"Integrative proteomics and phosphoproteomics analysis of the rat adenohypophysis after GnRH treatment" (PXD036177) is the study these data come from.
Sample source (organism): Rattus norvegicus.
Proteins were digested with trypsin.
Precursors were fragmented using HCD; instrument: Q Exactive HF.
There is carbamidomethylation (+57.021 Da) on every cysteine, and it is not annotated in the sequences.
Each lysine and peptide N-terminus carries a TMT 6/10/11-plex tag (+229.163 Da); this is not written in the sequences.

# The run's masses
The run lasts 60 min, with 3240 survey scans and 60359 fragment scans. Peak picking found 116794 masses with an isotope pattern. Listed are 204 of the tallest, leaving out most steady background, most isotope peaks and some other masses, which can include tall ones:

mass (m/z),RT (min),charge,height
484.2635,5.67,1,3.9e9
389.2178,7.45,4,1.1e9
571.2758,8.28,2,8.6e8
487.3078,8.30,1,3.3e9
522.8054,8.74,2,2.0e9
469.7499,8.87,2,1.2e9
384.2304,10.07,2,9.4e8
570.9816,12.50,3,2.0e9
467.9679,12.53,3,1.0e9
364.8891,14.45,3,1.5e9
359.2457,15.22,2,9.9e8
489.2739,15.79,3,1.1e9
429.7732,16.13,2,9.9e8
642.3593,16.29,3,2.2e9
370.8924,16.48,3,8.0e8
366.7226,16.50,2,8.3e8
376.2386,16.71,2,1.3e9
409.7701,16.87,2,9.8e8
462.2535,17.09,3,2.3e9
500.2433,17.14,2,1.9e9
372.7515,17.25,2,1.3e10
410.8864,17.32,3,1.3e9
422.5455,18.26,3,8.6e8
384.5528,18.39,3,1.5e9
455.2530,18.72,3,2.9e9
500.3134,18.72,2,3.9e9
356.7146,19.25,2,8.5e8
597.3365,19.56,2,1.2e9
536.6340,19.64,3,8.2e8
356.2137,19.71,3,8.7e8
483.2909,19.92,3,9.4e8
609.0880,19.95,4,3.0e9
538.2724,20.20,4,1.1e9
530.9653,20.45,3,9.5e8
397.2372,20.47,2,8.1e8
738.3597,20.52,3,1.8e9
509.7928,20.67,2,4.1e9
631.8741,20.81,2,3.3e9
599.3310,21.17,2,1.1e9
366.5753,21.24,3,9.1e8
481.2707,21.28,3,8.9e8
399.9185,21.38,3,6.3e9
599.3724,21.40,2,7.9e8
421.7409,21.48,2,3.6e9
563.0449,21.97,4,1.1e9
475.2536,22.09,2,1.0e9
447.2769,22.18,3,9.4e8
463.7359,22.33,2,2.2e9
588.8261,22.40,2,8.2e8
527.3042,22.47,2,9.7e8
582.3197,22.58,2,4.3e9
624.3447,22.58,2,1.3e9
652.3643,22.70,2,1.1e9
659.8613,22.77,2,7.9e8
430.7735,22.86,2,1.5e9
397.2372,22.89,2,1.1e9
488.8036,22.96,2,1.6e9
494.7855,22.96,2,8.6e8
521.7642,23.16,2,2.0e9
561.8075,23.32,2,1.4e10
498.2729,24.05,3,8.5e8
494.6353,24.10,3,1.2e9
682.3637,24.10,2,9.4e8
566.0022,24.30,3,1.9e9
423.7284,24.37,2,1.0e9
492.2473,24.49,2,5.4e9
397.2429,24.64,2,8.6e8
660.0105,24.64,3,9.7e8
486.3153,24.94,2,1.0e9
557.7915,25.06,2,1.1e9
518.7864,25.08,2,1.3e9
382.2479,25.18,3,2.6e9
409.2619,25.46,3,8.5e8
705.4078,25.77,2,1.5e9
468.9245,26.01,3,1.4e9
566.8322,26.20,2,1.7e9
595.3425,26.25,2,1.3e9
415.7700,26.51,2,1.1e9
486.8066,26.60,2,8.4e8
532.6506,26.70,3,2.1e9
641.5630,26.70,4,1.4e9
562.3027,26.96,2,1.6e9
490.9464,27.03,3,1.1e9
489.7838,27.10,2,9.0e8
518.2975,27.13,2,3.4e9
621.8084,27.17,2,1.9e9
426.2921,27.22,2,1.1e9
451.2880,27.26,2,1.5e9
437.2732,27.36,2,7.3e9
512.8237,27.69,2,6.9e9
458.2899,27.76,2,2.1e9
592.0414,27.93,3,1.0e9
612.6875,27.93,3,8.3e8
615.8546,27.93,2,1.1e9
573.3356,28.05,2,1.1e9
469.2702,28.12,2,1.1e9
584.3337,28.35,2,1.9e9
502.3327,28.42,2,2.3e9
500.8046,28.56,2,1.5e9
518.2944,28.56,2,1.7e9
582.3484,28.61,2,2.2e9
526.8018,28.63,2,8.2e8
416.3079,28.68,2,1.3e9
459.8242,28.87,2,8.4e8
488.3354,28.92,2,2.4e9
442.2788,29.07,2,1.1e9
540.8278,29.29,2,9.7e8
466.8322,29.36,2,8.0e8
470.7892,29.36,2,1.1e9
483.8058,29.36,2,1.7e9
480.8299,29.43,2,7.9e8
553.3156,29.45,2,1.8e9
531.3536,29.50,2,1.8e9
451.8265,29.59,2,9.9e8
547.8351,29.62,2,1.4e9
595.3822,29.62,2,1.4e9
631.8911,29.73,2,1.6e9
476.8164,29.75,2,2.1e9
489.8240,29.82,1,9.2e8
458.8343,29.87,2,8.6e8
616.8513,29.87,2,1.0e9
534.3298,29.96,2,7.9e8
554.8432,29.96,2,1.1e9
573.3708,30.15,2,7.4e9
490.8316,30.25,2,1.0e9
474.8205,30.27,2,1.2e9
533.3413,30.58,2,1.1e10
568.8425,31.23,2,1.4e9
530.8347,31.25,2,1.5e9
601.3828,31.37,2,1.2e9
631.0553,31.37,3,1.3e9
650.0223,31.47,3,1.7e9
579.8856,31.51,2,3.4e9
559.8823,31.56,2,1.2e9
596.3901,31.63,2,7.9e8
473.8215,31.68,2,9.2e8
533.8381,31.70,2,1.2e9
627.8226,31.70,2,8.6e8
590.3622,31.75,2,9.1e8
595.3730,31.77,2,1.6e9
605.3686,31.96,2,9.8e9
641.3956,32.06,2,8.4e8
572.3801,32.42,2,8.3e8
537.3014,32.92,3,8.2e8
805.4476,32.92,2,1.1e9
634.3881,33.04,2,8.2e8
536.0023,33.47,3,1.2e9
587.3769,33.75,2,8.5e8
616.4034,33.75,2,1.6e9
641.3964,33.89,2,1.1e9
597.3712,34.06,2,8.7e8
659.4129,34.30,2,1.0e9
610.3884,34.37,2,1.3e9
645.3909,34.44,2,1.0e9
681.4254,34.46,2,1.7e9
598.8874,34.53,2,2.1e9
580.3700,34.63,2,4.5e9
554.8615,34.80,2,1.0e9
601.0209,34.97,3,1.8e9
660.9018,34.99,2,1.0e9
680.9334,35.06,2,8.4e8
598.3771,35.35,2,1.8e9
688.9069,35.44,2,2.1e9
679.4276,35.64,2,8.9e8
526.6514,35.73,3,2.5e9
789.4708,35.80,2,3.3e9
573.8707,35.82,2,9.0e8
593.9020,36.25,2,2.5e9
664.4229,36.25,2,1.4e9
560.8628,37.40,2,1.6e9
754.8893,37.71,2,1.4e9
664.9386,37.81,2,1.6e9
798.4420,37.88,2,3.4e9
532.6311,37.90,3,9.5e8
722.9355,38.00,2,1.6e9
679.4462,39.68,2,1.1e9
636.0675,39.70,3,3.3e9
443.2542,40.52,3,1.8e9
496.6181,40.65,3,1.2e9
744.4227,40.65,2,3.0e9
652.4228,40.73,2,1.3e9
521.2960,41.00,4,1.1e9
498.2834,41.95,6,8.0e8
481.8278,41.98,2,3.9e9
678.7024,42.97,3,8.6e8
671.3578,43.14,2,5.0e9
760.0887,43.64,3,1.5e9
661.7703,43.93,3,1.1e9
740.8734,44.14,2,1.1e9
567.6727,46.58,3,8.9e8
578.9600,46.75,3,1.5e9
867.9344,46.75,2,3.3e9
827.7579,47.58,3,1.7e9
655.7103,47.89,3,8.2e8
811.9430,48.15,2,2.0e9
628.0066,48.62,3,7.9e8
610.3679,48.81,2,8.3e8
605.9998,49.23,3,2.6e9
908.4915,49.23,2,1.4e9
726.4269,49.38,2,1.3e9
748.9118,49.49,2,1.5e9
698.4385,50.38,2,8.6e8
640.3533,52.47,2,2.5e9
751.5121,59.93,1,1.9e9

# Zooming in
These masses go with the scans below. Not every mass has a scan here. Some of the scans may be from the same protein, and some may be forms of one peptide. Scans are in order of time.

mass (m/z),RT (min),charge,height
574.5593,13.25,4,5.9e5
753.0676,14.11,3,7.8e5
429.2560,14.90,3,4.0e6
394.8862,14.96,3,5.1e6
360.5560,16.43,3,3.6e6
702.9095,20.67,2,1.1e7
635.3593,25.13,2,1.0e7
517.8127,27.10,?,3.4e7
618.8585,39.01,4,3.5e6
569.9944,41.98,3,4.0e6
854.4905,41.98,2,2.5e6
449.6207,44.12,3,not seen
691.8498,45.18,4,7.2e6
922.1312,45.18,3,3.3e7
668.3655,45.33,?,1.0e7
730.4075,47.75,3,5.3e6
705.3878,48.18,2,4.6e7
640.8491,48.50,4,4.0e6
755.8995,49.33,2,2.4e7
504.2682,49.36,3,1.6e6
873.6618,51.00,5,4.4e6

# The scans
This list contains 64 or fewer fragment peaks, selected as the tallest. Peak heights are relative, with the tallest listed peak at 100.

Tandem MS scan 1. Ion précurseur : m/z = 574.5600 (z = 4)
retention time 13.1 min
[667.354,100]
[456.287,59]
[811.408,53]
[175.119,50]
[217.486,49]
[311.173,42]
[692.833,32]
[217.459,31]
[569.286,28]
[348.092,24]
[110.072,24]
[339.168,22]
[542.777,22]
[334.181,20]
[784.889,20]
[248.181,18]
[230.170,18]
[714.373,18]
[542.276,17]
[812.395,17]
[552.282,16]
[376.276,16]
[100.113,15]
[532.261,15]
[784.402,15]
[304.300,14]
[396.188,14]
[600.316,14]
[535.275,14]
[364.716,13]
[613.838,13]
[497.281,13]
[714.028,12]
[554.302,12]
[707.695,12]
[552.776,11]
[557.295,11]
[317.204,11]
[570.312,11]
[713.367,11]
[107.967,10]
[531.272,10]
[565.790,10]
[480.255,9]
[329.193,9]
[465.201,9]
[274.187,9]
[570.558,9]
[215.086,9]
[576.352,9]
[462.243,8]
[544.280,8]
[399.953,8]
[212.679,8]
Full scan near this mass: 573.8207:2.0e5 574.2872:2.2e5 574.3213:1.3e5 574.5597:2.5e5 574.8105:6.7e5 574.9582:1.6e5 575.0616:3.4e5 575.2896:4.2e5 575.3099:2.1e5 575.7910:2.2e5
Ion assignments: 175.12 [y1] | 230.17 [cleaved tag] | 317.20 [b1] | 364.72 [b5²⁺] | 456.29 [y6²⁺] | 480.26 [y4-NH3] | 497.28 [y4] | 535.28 [b8²⁺] | 570.31 [p-NH3⁴⁺] | 570.56 [p-NH3⁴⁺ M+1] | 600.32 [b13³⁺] | 613.84 [y9²⁺] | 692.83 [b11²⁺] | 707.70 [b16³⁺] | 784.40 [y12²⁺]
Top candidate: SPGTRPEDEADGKPPQR
P(correct): 90%
Protein: Sodium- and chloride-dependent taurine transporter (Slc6a6, P31643)

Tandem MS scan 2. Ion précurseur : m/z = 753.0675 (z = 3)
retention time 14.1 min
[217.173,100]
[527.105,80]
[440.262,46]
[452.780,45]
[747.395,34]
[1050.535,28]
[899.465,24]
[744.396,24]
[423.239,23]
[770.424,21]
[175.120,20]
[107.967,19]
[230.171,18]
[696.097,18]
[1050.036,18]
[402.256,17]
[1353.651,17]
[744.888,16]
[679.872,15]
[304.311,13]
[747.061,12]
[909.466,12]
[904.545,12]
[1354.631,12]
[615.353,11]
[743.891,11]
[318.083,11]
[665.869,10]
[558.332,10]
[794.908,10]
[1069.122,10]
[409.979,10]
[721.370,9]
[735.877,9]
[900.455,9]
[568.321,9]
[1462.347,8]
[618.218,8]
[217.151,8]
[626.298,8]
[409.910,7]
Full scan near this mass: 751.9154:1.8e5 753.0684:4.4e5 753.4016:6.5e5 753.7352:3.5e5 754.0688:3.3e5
Ion assignments: 175.12 [y1] | 230.17 [cleaved tag] | 402.26 [b3²⁺] | 423.24 [y4-NH3] | 440.26 [y4] | 452.78 [b4²⁺] | 558.33 [b6²⁺] | 568.32 [y5] | 615.35 [b7²⁺] | 679.87 [b8²⁺] | 735.88 [b9-NH3²⁺] | 744.40 [b9²⁺] | 747.06 [p-H2O³⁺] | 747.40 [p-NH3³⁺] | 770.42 [y7] | 794.91 [b10²⁺] | 899.47 [y8] | 900.46 [b12-H2O²⁺] | 904.55 [b4] | 909.47 [b12²⁺] | 1353.65 [y12]
Top candidate: SKETPNNEETTQPPAR
P(correct): 99%
Protein: A-kinase anchor protein 13 (Akap13, F1M3G7)

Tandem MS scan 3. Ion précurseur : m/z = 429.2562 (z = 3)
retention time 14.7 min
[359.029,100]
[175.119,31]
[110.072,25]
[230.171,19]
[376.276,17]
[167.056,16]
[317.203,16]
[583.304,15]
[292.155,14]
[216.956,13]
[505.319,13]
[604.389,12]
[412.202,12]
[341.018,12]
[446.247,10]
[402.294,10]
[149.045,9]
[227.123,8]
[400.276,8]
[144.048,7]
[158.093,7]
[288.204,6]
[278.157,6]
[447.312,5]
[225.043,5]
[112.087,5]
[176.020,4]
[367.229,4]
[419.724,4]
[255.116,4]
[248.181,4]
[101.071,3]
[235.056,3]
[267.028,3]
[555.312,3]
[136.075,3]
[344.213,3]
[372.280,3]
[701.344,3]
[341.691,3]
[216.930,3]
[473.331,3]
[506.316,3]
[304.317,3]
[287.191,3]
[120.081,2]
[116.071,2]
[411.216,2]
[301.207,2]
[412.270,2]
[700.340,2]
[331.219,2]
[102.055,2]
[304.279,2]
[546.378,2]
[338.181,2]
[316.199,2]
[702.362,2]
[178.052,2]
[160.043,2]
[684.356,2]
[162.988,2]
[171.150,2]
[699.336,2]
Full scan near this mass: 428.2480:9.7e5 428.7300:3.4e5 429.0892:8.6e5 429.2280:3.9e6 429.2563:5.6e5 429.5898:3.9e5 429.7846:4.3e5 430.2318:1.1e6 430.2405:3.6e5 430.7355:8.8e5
Ion assignments: 102.06 [imm. E] | 110.07 [imm. H] | 230.17 [cleaved tag] | 292.16 [b3²⁺] | 317.20 [b1] | 341.69 [b4²⁺] | 376.28 [y1] | 446.25 [b2] | 505.32 [y2] | 555.31 [a3] | 583.30 [b3] | 604.39 [y3]
Top candidate: SEHVVEK
P(correct): 98%
Protein: Surfeit 6 (Surf6, Q5BJZ4)

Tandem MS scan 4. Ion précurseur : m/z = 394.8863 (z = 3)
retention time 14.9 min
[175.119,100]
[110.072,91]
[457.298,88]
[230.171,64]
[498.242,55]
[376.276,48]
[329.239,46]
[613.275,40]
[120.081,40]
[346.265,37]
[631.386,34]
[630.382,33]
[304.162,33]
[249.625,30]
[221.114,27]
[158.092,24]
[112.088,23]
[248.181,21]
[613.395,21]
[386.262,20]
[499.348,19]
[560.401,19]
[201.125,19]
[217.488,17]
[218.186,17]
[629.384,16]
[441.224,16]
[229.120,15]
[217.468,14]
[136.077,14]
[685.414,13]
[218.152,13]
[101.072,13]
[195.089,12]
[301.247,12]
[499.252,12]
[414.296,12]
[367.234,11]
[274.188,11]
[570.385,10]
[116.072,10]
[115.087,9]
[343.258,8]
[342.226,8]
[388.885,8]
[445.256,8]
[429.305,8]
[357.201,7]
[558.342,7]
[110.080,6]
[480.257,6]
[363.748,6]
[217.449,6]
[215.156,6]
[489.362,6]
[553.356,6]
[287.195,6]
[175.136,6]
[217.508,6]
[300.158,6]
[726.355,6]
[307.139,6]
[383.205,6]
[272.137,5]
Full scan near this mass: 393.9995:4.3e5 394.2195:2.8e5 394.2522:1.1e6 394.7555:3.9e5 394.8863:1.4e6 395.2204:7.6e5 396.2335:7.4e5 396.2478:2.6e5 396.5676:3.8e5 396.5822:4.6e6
Ion assignments: 101.07 [imm. Q] | 110.07 [imm. H] | 112.09 [imm. R-NH3] | 158.09 [y1-NH3] | 175.12 [y1] | 195.09 [internal GH] | 201.13 [internal LD-CO] | 221.11 [y3²⁺] | 229.12 [internal LD] | 230.17 [cleaved tag] | 249.63 [y4²⁺] | 301.25 [a1] | 304.16 [y2] | 307.14 [y5²⁺] | 329.24 [b1] | 388.89 [p-H2O³⁺] | 429.31 [a2] | 441.22 [y3] | 457.30 [b2] | 498.24 [y4] | 553.36 [b3-NH3] | 570.39 [b3] | 613.28 [y5] | 685.41 [b4] | 726.36 [y6]
Top candidate: VQLDGHER
P(correct): 99%
Protein: Calcium release-activated calcium modulator 2 protein (Orai2, B2ZDP9)

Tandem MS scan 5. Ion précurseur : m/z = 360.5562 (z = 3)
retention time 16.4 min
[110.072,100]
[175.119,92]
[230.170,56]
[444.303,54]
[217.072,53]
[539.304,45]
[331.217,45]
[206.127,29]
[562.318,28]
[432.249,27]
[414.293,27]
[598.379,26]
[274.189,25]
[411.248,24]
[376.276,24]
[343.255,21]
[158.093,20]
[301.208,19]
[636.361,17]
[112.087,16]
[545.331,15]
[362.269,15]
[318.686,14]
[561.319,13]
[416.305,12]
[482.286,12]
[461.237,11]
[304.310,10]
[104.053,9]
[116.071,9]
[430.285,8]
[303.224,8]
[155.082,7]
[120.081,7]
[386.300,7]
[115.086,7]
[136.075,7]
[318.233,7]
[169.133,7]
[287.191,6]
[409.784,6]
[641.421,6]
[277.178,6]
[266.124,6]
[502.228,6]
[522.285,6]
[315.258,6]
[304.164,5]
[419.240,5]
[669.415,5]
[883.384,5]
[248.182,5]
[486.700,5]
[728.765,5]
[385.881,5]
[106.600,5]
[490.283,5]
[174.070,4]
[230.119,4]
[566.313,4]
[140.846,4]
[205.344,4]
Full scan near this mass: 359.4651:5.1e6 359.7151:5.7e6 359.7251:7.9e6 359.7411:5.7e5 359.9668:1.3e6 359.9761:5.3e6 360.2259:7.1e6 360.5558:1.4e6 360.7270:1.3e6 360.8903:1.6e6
Ion assignments: 110.07 [imm. H] | 112.09 [imm. R-NH3] | 155.08 [internal PG] | 158.09 [y1-NH3] | 175.12 [y1] | 206.13 [y3²⁺] | 230.17 [cleaved tag] | 266.12 [internal GAH] | 274.19 [y2] | 303.22 [a1] | 318.69 [y6²⁺] | 331.22 [b1] | 411.25 [y3] | 416.31 [a2] | 444.30 [b2] | 482.29 [y4] | 522.29 [y5-NH3] | 539.30 [y5] | 598.38 [b4] | 636.36 [y6] | 641.42 [a5] | 669.42 [b5]
Top candidate: TLPGAHVR
P(correct): 99%
Protein: Collagen type VI alpha 6 chain (Col6a6, D3ZL10)

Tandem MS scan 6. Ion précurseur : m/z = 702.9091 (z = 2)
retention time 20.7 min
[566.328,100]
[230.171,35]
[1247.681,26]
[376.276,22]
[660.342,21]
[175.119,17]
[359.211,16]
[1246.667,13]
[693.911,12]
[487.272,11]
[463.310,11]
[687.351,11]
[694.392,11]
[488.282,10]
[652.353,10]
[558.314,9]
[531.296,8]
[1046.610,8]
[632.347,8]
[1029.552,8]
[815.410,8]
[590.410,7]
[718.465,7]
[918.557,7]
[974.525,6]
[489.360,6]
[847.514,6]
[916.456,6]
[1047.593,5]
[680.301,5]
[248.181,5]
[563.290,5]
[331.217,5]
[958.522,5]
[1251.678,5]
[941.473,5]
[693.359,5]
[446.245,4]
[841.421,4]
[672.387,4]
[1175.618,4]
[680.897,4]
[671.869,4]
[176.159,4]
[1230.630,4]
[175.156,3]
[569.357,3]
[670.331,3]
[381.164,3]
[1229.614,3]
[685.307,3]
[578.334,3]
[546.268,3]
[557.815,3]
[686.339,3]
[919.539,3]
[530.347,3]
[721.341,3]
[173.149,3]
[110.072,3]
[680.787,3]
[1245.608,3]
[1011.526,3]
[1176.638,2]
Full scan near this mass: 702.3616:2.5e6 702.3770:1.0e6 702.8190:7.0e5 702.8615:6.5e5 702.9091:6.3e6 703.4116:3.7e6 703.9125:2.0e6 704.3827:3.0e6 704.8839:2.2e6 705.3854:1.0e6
Ion assignments: 230.17 [cleaved tag] | 331.22 [a1] | 359.21 [b1] | 376.28 [y1] | 487.27 [b2] | 489.36 [y2] | 558.31 [b3] | 590.41 [y3] | 670.33 [b4-NH3] | 687.35 [b4] | 693.91 [p-H2O²⁺] | 694.39 [p-NH3²⁺] | 718.47 [y4] | 815.41 [b5] | 847.51 [y5] | 916.46 [b6] | 918.56 [y6] | 1011.53 [b7-H2O] | 1029.55 [b7] | 1046.61 [y7]
Top candidate: EQAEQTLK
P(correct): 99%
Protein: Dachshund family transcription factor 1 (Dach1, F1M0Y6)

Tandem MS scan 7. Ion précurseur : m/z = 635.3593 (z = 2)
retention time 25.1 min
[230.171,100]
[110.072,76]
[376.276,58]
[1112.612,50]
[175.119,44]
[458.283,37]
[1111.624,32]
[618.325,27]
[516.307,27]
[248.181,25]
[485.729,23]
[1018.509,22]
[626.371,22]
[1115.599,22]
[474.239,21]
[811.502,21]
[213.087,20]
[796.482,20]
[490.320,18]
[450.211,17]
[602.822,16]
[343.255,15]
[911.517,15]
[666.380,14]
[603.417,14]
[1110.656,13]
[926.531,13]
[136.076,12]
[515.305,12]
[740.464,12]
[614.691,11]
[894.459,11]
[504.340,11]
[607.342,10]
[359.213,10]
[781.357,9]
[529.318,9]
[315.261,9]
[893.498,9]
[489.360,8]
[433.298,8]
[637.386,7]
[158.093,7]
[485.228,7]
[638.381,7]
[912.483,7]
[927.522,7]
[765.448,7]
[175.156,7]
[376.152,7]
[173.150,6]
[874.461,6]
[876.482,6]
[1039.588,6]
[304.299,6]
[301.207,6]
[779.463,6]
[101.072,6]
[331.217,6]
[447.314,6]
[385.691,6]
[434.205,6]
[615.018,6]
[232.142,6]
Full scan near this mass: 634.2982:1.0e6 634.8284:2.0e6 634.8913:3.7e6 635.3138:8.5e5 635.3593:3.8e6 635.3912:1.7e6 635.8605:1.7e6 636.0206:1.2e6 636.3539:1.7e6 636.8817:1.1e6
Ion assignments: 136.08 [imm. Y] | 230.17 [cleaved tag] | 331.22 [a1] | 359.21 [b1] | 376.28 [y1] | 474.24 [b2] | 489.36 [y2] | 781.36 [b5] | 796.48 [y5] | 893.50 [y6-H2O]
Top candidate: EN(deam)SGYLK
P(correct): 95%
Protein: Mitochondrial import receptor subunit TOM70 (Tomm70, Q75Q39)

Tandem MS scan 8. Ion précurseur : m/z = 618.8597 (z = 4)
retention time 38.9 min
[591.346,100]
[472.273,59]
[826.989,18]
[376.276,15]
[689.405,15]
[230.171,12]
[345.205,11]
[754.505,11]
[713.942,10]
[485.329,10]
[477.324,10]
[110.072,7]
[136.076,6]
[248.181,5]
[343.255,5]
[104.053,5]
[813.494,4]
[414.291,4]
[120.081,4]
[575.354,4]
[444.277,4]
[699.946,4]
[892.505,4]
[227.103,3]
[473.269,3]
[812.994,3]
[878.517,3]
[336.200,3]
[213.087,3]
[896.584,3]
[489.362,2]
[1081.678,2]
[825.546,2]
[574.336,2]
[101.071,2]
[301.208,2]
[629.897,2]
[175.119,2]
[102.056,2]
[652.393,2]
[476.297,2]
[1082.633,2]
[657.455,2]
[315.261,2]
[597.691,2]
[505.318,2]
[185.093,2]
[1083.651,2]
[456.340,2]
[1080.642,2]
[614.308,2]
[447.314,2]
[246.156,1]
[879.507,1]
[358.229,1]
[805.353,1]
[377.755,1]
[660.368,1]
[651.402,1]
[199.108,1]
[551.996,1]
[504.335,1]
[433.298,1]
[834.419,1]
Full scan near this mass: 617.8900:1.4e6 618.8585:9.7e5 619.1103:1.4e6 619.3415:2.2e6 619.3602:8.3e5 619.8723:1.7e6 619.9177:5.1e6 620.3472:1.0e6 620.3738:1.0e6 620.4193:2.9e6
Ion assignments: 102.06 [imm. E] | 104.05 [imm. M] | 110.07 [imm. H] | 230.17 [cleaved tag] | 315.26 [a1] | 336.20 [y4-H2O²⁺] | 343.26 [b1] | 345.21 [y4²⁺] | 376.28 [y1] | 456.34 [b2] | 476.30 [b11³⁺] | 477.32 [y2] | 574.34 [y3-H2O] | 629.90 [b9²⁺] | 689.41 [y4] | 713.94 [b11²⁺] | 826.99 [b13²⁺] | 892.51 [b14²⁺]
Top candidate: IILAVHRPEPAPEMPDTK
P(correct): 90%
Protein: A-kinase anchor protein 13 (Akap13, F1M3G7)

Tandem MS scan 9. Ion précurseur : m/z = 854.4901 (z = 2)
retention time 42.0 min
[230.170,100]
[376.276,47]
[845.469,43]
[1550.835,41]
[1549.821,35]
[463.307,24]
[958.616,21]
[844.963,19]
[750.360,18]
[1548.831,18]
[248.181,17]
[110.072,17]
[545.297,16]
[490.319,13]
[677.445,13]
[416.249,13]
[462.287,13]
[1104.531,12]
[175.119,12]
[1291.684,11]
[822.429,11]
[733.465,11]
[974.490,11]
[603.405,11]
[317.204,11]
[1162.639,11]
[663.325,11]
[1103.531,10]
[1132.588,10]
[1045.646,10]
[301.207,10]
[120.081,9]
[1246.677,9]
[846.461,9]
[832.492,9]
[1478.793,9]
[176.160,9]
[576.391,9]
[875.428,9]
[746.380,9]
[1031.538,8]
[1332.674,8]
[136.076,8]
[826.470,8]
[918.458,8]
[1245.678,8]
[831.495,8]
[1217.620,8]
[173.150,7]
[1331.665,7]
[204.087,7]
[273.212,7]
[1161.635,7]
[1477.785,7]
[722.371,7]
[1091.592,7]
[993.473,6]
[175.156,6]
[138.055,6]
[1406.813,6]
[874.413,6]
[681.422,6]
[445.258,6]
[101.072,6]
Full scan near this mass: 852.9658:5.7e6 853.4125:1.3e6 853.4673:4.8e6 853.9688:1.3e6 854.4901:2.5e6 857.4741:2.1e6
Ion assignments: 101.07 [imm. Q] | 230.17 [cleaved tag] | 317.20 [b1] | 376.28 [y1] | 445.26 [b2] | 463.31 [y2] | 576.39 [y3] | 663.33 [b3] | 677.45 [y4] | 722.37 [a4] | 750.36 [b4] | 845.47 [p-H2O²⁺] | 918.46 [b6] | 958.62 [y7] | 1031.54 [b7] | 1045.65 [y8] | 1132.59 [b8] | 1245.68 [b9] | 1246.68 [y9-NH3] | 1332.67 [b10]
Top candidate: SQW(diox)SPALTISK
P(correct): 90%
Protein: Ubiquitin-conjugating enzyme E2 D2 (Ube2d2, P62839) (or a close relative)

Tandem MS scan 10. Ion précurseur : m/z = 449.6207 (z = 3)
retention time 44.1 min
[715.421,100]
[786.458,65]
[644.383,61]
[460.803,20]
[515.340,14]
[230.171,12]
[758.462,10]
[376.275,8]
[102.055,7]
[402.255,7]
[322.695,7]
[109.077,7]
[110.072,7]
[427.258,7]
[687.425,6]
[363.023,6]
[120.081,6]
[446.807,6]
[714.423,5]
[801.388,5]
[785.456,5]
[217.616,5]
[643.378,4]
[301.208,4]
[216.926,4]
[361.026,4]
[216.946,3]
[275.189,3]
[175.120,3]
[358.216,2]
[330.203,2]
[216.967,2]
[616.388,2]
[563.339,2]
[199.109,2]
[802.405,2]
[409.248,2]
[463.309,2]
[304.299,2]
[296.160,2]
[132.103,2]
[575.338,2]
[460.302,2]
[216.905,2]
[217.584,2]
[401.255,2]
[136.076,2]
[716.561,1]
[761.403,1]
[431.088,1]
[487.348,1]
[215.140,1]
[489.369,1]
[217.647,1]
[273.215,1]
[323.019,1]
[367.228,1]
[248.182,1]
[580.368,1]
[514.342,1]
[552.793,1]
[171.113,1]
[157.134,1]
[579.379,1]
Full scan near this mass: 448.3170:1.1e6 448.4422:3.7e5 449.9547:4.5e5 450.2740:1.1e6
Ion assignments: 132.10 [y1] | 136.08 [imm. Y] | 215.14 [y2-H2O] | 230.17 [cleaved tag] | 330.20 [y3] | 409.25 [y4-H2O] | 427.26 [y4] | 460.80 [b4²⁺] | 563.34 [b3]
Top candidate: YGLKPPTL
P(correct): 90%
Protein: Mitochondrial import receptor subunit TOM70 (Tomm70, Q75Q39)

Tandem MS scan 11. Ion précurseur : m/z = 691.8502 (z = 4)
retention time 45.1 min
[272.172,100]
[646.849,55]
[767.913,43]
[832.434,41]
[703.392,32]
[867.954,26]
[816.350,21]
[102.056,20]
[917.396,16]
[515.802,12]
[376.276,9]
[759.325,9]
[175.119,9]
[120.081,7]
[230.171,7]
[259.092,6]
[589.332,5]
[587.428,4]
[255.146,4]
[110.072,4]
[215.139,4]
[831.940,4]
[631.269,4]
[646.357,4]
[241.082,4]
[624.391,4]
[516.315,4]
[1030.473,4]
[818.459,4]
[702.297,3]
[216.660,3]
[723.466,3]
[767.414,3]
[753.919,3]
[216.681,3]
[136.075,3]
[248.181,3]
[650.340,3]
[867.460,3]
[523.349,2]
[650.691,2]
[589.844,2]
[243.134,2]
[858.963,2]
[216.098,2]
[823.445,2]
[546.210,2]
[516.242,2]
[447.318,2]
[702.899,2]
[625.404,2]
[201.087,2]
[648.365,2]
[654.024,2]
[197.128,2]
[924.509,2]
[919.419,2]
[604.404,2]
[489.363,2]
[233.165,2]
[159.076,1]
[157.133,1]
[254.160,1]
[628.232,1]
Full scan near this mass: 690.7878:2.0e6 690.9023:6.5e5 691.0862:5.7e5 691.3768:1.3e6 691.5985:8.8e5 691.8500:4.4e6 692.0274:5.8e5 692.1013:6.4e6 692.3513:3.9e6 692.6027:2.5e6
Ion assignments: 102.06 [imm. E] | 120.08 [imm. F] | 159.08 [internal TG] | 175.12 [y1] | 197.13 [internal LT-H2O] | 201.09 [internal EA] | 215.14 [internal LT] | 216.10 [internal TGG] | 230.17 [cleaved tag] | 241.08 [internal EE-H2O] | 243.13 [internal LE] | 254.16 [y2-H2O] | 255.15 [y2-NH3] | 259.09 [internal EE] | 272.17 [y2] | 515.80 [b6²⁺] | 516.24 [y4] | 587.43 [b1] | 589.33 [b7²⁺] | 631.27 [y5] | 646.85 [b8²⁺] | 703.39 [b9²⁺] | 759.33 [y7] | 767.91 [b10²⁺] | 816.35 [y8] | 832.43 [b11²⁺] | 867.95 [b12²⁺] | 917.40 [y9] | 1030.47 [y10]
Top candidate: KPSSGDFDLEEALTGGADEDPR
P(correct): 99%
Protein: Cd99 protein (Cd99, B4F7A5)

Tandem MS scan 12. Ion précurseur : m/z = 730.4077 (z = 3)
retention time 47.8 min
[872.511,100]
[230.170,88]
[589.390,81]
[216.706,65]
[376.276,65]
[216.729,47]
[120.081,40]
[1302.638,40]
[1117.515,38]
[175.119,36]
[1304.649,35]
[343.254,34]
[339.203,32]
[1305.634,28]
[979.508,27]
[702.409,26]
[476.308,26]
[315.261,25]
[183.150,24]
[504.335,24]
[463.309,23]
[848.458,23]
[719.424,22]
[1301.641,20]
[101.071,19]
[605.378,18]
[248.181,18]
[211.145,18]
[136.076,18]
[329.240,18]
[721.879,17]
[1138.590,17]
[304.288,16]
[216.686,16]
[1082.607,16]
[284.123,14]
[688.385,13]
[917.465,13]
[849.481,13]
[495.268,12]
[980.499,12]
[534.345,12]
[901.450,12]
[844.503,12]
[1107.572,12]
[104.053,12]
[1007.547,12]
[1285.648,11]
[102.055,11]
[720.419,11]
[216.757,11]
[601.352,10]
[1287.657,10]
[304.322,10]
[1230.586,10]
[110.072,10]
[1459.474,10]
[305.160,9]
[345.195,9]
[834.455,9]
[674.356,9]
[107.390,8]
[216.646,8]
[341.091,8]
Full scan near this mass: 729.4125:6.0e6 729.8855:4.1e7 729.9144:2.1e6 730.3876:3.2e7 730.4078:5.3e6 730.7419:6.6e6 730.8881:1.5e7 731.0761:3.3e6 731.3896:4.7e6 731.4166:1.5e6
Ion assignments: 101.07 [imm. Q] | 102.06 [imm. E] | 104.05 [imm. M] | 120.08 [imm. F] | 230.17 [cleaved tag] | 284.12 [internal PGE] | 329.24 [b1] | 339.20 [internal PLQ] | 376.28 [y1] | 476.31 [b2] | 504.34 [y2] | 589.39 [b3] | 605.38 [y3] | 702.41 [y4-NH3] | 719.42 [y4] | 848.46 [y5] | 872.51 [b6] | 979.51 [y6] | 1107.57 [y7]
Top candidate: VFLPGEPLQMENTQK
P(correct): 99%
Protein: A-kinase anchor protein 13 (Akap13, F1M3G7)

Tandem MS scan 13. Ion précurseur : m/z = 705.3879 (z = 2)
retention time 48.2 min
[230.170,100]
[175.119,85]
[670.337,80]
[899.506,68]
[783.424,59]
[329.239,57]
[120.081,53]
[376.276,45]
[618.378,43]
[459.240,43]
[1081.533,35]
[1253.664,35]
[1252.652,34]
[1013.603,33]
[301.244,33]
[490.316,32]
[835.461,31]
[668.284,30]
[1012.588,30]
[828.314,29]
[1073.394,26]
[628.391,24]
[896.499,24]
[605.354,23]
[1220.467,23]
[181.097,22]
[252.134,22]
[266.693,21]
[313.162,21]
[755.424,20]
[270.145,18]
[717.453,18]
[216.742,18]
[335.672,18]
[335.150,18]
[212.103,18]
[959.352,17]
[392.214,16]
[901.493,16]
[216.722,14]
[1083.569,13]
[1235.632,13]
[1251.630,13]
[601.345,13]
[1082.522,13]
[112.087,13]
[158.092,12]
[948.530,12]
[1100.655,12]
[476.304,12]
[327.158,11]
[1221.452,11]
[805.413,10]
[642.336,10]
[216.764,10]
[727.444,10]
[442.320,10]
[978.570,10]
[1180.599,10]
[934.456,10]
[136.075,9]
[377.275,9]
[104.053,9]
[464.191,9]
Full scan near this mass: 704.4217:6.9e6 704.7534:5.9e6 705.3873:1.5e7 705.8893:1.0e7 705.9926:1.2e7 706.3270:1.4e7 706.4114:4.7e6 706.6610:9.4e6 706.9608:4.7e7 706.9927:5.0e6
Ion assignments: 104.05 [imm. M] | 112.09 [imm. R-NH3] | 120.08 [imm. F] | 158.09 [y1-NH3] | 175.12 [y1] | 230.17 [cleaved tag] | 301.24 [a1] | 329.24 [b1] | 476.30 [b2] | 605.35 [b3] | 805.41 [y7] | 835.46 [b5] | 934.46 [y8] | 948.53 [b6] | 1081.53 [y9] | 1235.63 [b9]
Top candidate: VFEVMLATDR
P(correct): 99%
Protein: Protein-L-isoaspartate(D-aspartate) O-methyltransferase (Pcmt1, P22062)

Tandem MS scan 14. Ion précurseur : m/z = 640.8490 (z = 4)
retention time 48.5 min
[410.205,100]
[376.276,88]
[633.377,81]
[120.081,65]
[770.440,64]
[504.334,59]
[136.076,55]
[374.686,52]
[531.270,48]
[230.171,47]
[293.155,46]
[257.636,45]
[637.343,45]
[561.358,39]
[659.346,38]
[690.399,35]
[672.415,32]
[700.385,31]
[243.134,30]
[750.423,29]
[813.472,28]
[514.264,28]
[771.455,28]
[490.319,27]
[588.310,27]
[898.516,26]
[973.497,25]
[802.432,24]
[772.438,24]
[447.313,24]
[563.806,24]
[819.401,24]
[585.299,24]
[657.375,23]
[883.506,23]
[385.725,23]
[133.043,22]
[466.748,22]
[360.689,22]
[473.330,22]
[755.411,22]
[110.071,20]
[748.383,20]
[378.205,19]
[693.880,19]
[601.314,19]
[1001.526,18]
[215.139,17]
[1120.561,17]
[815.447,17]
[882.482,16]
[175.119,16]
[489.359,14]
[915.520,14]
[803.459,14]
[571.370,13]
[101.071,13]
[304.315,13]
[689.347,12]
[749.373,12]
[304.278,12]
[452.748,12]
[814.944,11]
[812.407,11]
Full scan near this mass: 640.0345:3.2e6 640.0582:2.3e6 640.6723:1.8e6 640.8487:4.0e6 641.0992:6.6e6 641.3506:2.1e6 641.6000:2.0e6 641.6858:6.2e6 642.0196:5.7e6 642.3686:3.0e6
Ion assignments: 101.07 [imm. Q] | 110.07 [imm. H] | 120.08 [imm. F] | 136.08 [imm. Y] | 215.14 [internal LE-CO] | 230.17 [cleaved tag] | 243.13 [internal LE] | 257.64 [b2²⁺] | 293.16 [b3²⁺] | 374.69 [b4²⁺] | 376.28 [y1] | 385.73 [y5²⁺] | 410.21 [b5²⁺] | 447.31 [y2] | 466.75 [b6²⁺] | 504.33 [y3] | 514.26 [b2] | 531.27 [b7²⁺] | 563.81 [y8²⁺] | 585.30 [b3] | 633.38 [y4] | 637.34 [y9²⁺] | 693.88 [y10²⁺] | 750.42 [y11²⁺] | 770.44 [y5] | 814.94 [y12²⁺] | 815.45 [y12²⁺ M+1] | 819.40 [b5]
Top candidate: M(ox)HAYALELLFDQLHEGAK
P(correct): 98%
Protein: Protein-L-isoaspartate(D-aspartate) O-methyltransferase (Pcmt1, P22062)

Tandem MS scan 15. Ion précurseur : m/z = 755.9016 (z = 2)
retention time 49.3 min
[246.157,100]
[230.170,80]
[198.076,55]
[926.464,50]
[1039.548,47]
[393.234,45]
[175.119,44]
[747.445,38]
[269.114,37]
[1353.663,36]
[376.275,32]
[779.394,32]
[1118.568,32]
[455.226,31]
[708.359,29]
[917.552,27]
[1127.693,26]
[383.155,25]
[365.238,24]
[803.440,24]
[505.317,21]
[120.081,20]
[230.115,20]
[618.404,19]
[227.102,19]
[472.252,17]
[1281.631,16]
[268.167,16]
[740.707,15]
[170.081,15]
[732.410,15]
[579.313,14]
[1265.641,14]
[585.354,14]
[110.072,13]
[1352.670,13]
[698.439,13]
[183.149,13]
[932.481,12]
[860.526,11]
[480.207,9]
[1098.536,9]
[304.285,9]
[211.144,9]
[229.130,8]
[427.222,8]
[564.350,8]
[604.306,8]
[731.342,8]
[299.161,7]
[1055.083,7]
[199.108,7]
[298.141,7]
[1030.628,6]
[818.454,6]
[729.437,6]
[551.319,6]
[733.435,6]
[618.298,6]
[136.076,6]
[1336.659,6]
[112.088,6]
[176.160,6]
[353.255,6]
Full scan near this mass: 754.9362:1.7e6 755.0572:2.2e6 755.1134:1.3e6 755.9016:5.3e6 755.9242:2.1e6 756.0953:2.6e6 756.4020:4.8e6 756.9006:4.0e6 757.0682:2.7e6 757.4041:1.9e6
Ion assignments: 112.09 [imm. R-NH3] | 120.08 [imm. F] | 136.08 [imm. Y] | 175.12 [y1] | 183.15 [internal LP-CO] | 199.11 [internal PE-CO] | 211.14 [internal LP] | 227.10 [internal PE] | 229.13 [y2-NH3] | 230.17 [cleaved tag] | 246.16 [y2] | 298.14 [internal PEA] | 365.24 [a1] | 393.23 [b1] | 455.23 [y4-NH3] | 472.25 [y4] | 551.32 [a2] | 579.31 [b2] | 708.36 [b3] | 732.41 [y6] | 779.39 [b4] | 803.44 [y7] | 926.46 [b5] | 932.48 [y8] | 1039.55 [b6] | 1118.57 [y9] | 1265.64 [b8]
Top candidate: YWEAFLPEAR
P(correct): 99%
Protein: Sorting nexin-1 (Snx1, Q99N27)

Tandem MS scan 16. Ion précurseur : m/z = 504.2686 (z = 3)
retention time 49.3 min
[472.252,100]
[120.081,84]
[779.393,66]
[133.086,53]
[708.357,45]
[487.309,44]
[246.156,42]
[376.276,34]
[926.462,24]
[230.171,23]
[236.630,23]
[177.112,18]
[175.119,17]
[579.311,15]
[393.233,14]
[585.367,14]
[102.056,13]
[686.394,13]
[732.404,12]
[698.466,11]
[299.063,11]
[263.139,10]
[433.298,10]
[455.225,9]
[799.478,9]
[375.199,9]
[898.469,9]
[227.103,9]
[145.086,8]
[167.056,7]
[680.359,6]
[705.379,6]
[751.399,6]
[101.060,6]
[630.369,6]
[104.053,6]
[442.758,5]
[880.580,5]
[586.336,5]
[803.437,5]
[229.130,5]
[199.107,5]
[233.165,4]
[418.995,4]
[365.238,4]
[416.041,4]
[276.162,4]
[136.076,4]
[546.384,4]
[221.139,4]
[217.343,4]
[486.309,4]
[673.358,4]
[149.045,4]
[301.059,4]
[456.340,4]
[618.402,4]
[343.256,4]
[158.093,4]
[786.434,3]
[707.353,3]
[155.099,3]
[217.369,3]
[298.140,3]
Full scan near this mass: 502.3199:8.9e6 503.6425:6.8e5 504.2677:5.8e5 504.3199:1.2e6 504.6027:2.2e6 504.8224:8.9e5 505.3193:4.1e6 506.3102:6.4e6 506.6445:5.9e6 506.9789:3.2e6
The same neutral mass as scan 15, at another charge and at about the same time. Shared peaks include scan 15's b3, b4, b5, y1, y2, y4, y6 and y7.
Ion assignments: 102.06 [imm. E] | 120.08 [imm. F] | 136.08 [imm. Y] | 158.09 [y1-NH3] | 175.12 [y1] | 199.11 [internal PE-CO] | 227.10 [internal PE] | 229.13 [y2-NH3] | 230.17 [cleaved tag] | 236.63 [y4²⁺] | 246.16 [y2] | 298.14 [internal PEA] | 365.24 [a1] | 375.20 [y3] | 393.23 [b1] | 455.23 [y4-NH3] | 472.25 [y4] | 579.31 [b2] | 680.36 [a3] | 708.36 [b3] | 732.40 [y6] | 751.40 [a4] | 779.39 [b4] | 803.44 [y7] | 898.47 [a5] | 926.46 [b5]
Top candidate: YWEAFLPEAR
P(correct): 99%
Protein: Sorting nexin-1 (Snx1, Q99N27)

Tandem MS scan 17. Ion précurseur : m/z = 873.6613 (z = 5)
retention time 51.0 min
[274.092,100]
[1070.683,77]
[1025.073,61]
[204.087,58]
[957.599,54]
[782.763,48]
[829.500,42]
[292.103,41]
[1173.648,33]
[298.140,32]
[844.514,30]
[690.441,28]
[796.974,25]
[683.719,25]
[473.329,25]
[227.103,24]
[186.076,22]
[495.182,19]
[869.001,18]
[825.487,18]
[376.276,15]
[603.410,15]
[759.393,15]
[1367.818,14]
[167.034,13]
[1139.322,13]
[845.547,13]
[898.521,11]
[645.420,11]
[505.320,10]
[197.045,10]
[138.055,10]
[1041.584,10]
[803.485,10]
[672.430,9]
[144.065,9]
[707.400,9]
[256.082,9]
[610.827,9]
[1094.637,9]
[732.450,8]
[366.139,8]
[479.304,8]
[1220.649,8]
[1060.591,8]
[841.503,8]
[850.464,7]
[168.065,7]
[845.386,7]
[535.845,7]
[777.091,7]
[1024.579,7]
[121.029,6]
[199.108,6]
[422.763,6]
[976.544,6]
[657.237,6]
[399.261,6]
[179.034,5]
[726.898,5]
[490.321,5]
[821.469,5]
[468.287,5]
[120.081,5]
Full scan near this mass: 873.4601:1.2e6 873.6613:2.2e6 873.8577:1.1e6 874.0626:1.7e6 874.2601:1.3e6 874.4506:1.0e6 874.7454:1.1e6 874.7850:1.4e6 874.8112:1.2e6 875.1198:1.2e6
Ion assignments: none made
Top candidate: not identified

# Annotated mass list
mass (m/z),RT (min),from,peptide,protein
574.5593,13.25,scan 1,SPGTRPEDEADGKPPQR,Slc6a6
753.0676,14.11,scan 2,SKETPNNEETTQPPAR,Akap13
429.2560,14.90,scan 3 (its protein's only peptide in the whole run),SEHVVEK,Surf6 (rests on one peptide)
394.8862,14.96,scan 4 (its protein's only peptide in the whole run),VQLDGHER,Orai2 (rests on one peptide)
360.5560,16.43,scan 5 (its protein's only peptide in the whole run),TLPGAHVR,Col6a6 (rests on one peptide)
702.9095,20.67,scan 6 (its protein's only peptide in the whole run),EQAEQTLK,Dach1 (rests on one peptide)
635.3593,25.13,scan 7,EN(deam)SGYLK,Tomm70
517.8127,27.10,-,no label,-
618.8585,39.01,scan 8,IILAVHRPEPAPEMPDTK,Akap13
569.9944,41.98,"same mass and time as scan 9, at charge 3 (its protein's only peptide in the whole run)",SQW(diox)SPALTISK,Ube2d2 (or a close relative) (rests on one peptide)
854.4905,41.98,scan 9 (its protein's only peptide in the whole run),SQW(diox)SPALTISK,Ube2d2 (or a close relative) (rests on one peptide)
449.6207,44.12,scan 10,YGLKPPTL,Tomm70
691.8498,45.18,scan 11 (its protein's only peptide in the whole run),KPSSGDFDLEEALTGGADEDPR,Cd99 (rests on one peptide)
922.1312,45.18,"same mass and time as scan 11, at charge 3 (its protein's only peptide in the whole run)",KPSSGDFDLEEALTGGADEDPR,Cd99 (rests on one peptide)
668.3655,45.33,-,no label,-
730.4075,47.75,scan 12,VFLPGEPLQMENTQK,Akap13
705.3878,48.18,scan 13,VFEVMLATDR,Pcmt1
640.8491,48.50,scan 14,M(ox)HAYALELLFDQLHEGAK,Pcmt1
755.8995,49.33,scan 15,YWEAFLPEAR,Snx1
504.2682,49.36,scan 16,YWEAFLPEAR,Snx1
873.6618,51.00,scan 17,no label,-

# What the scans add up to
- Scans 2, 8 and 12: 3 peptides of A-kinase anchor protein 13 (Akap13, F1M3G7). These scans cover residues 1143-1158, 1264-1278 and 1294-1311 of its 2760 residues.
- Scans 7 and 10: 2 peptides of Mitochondrial import receptor subunit TOM70 (Tomm70, Q75Q39). These scans cover residues 296-302 and 603-610 of its 610 residues.
- Scans 13 and 14: 2 peptides of Protein-L-isoaspartate(D-aspartate) O-methyltransferase (Pcmt1, P22062). These scans cover residues 28-37 and 64-81 of its 227 residues.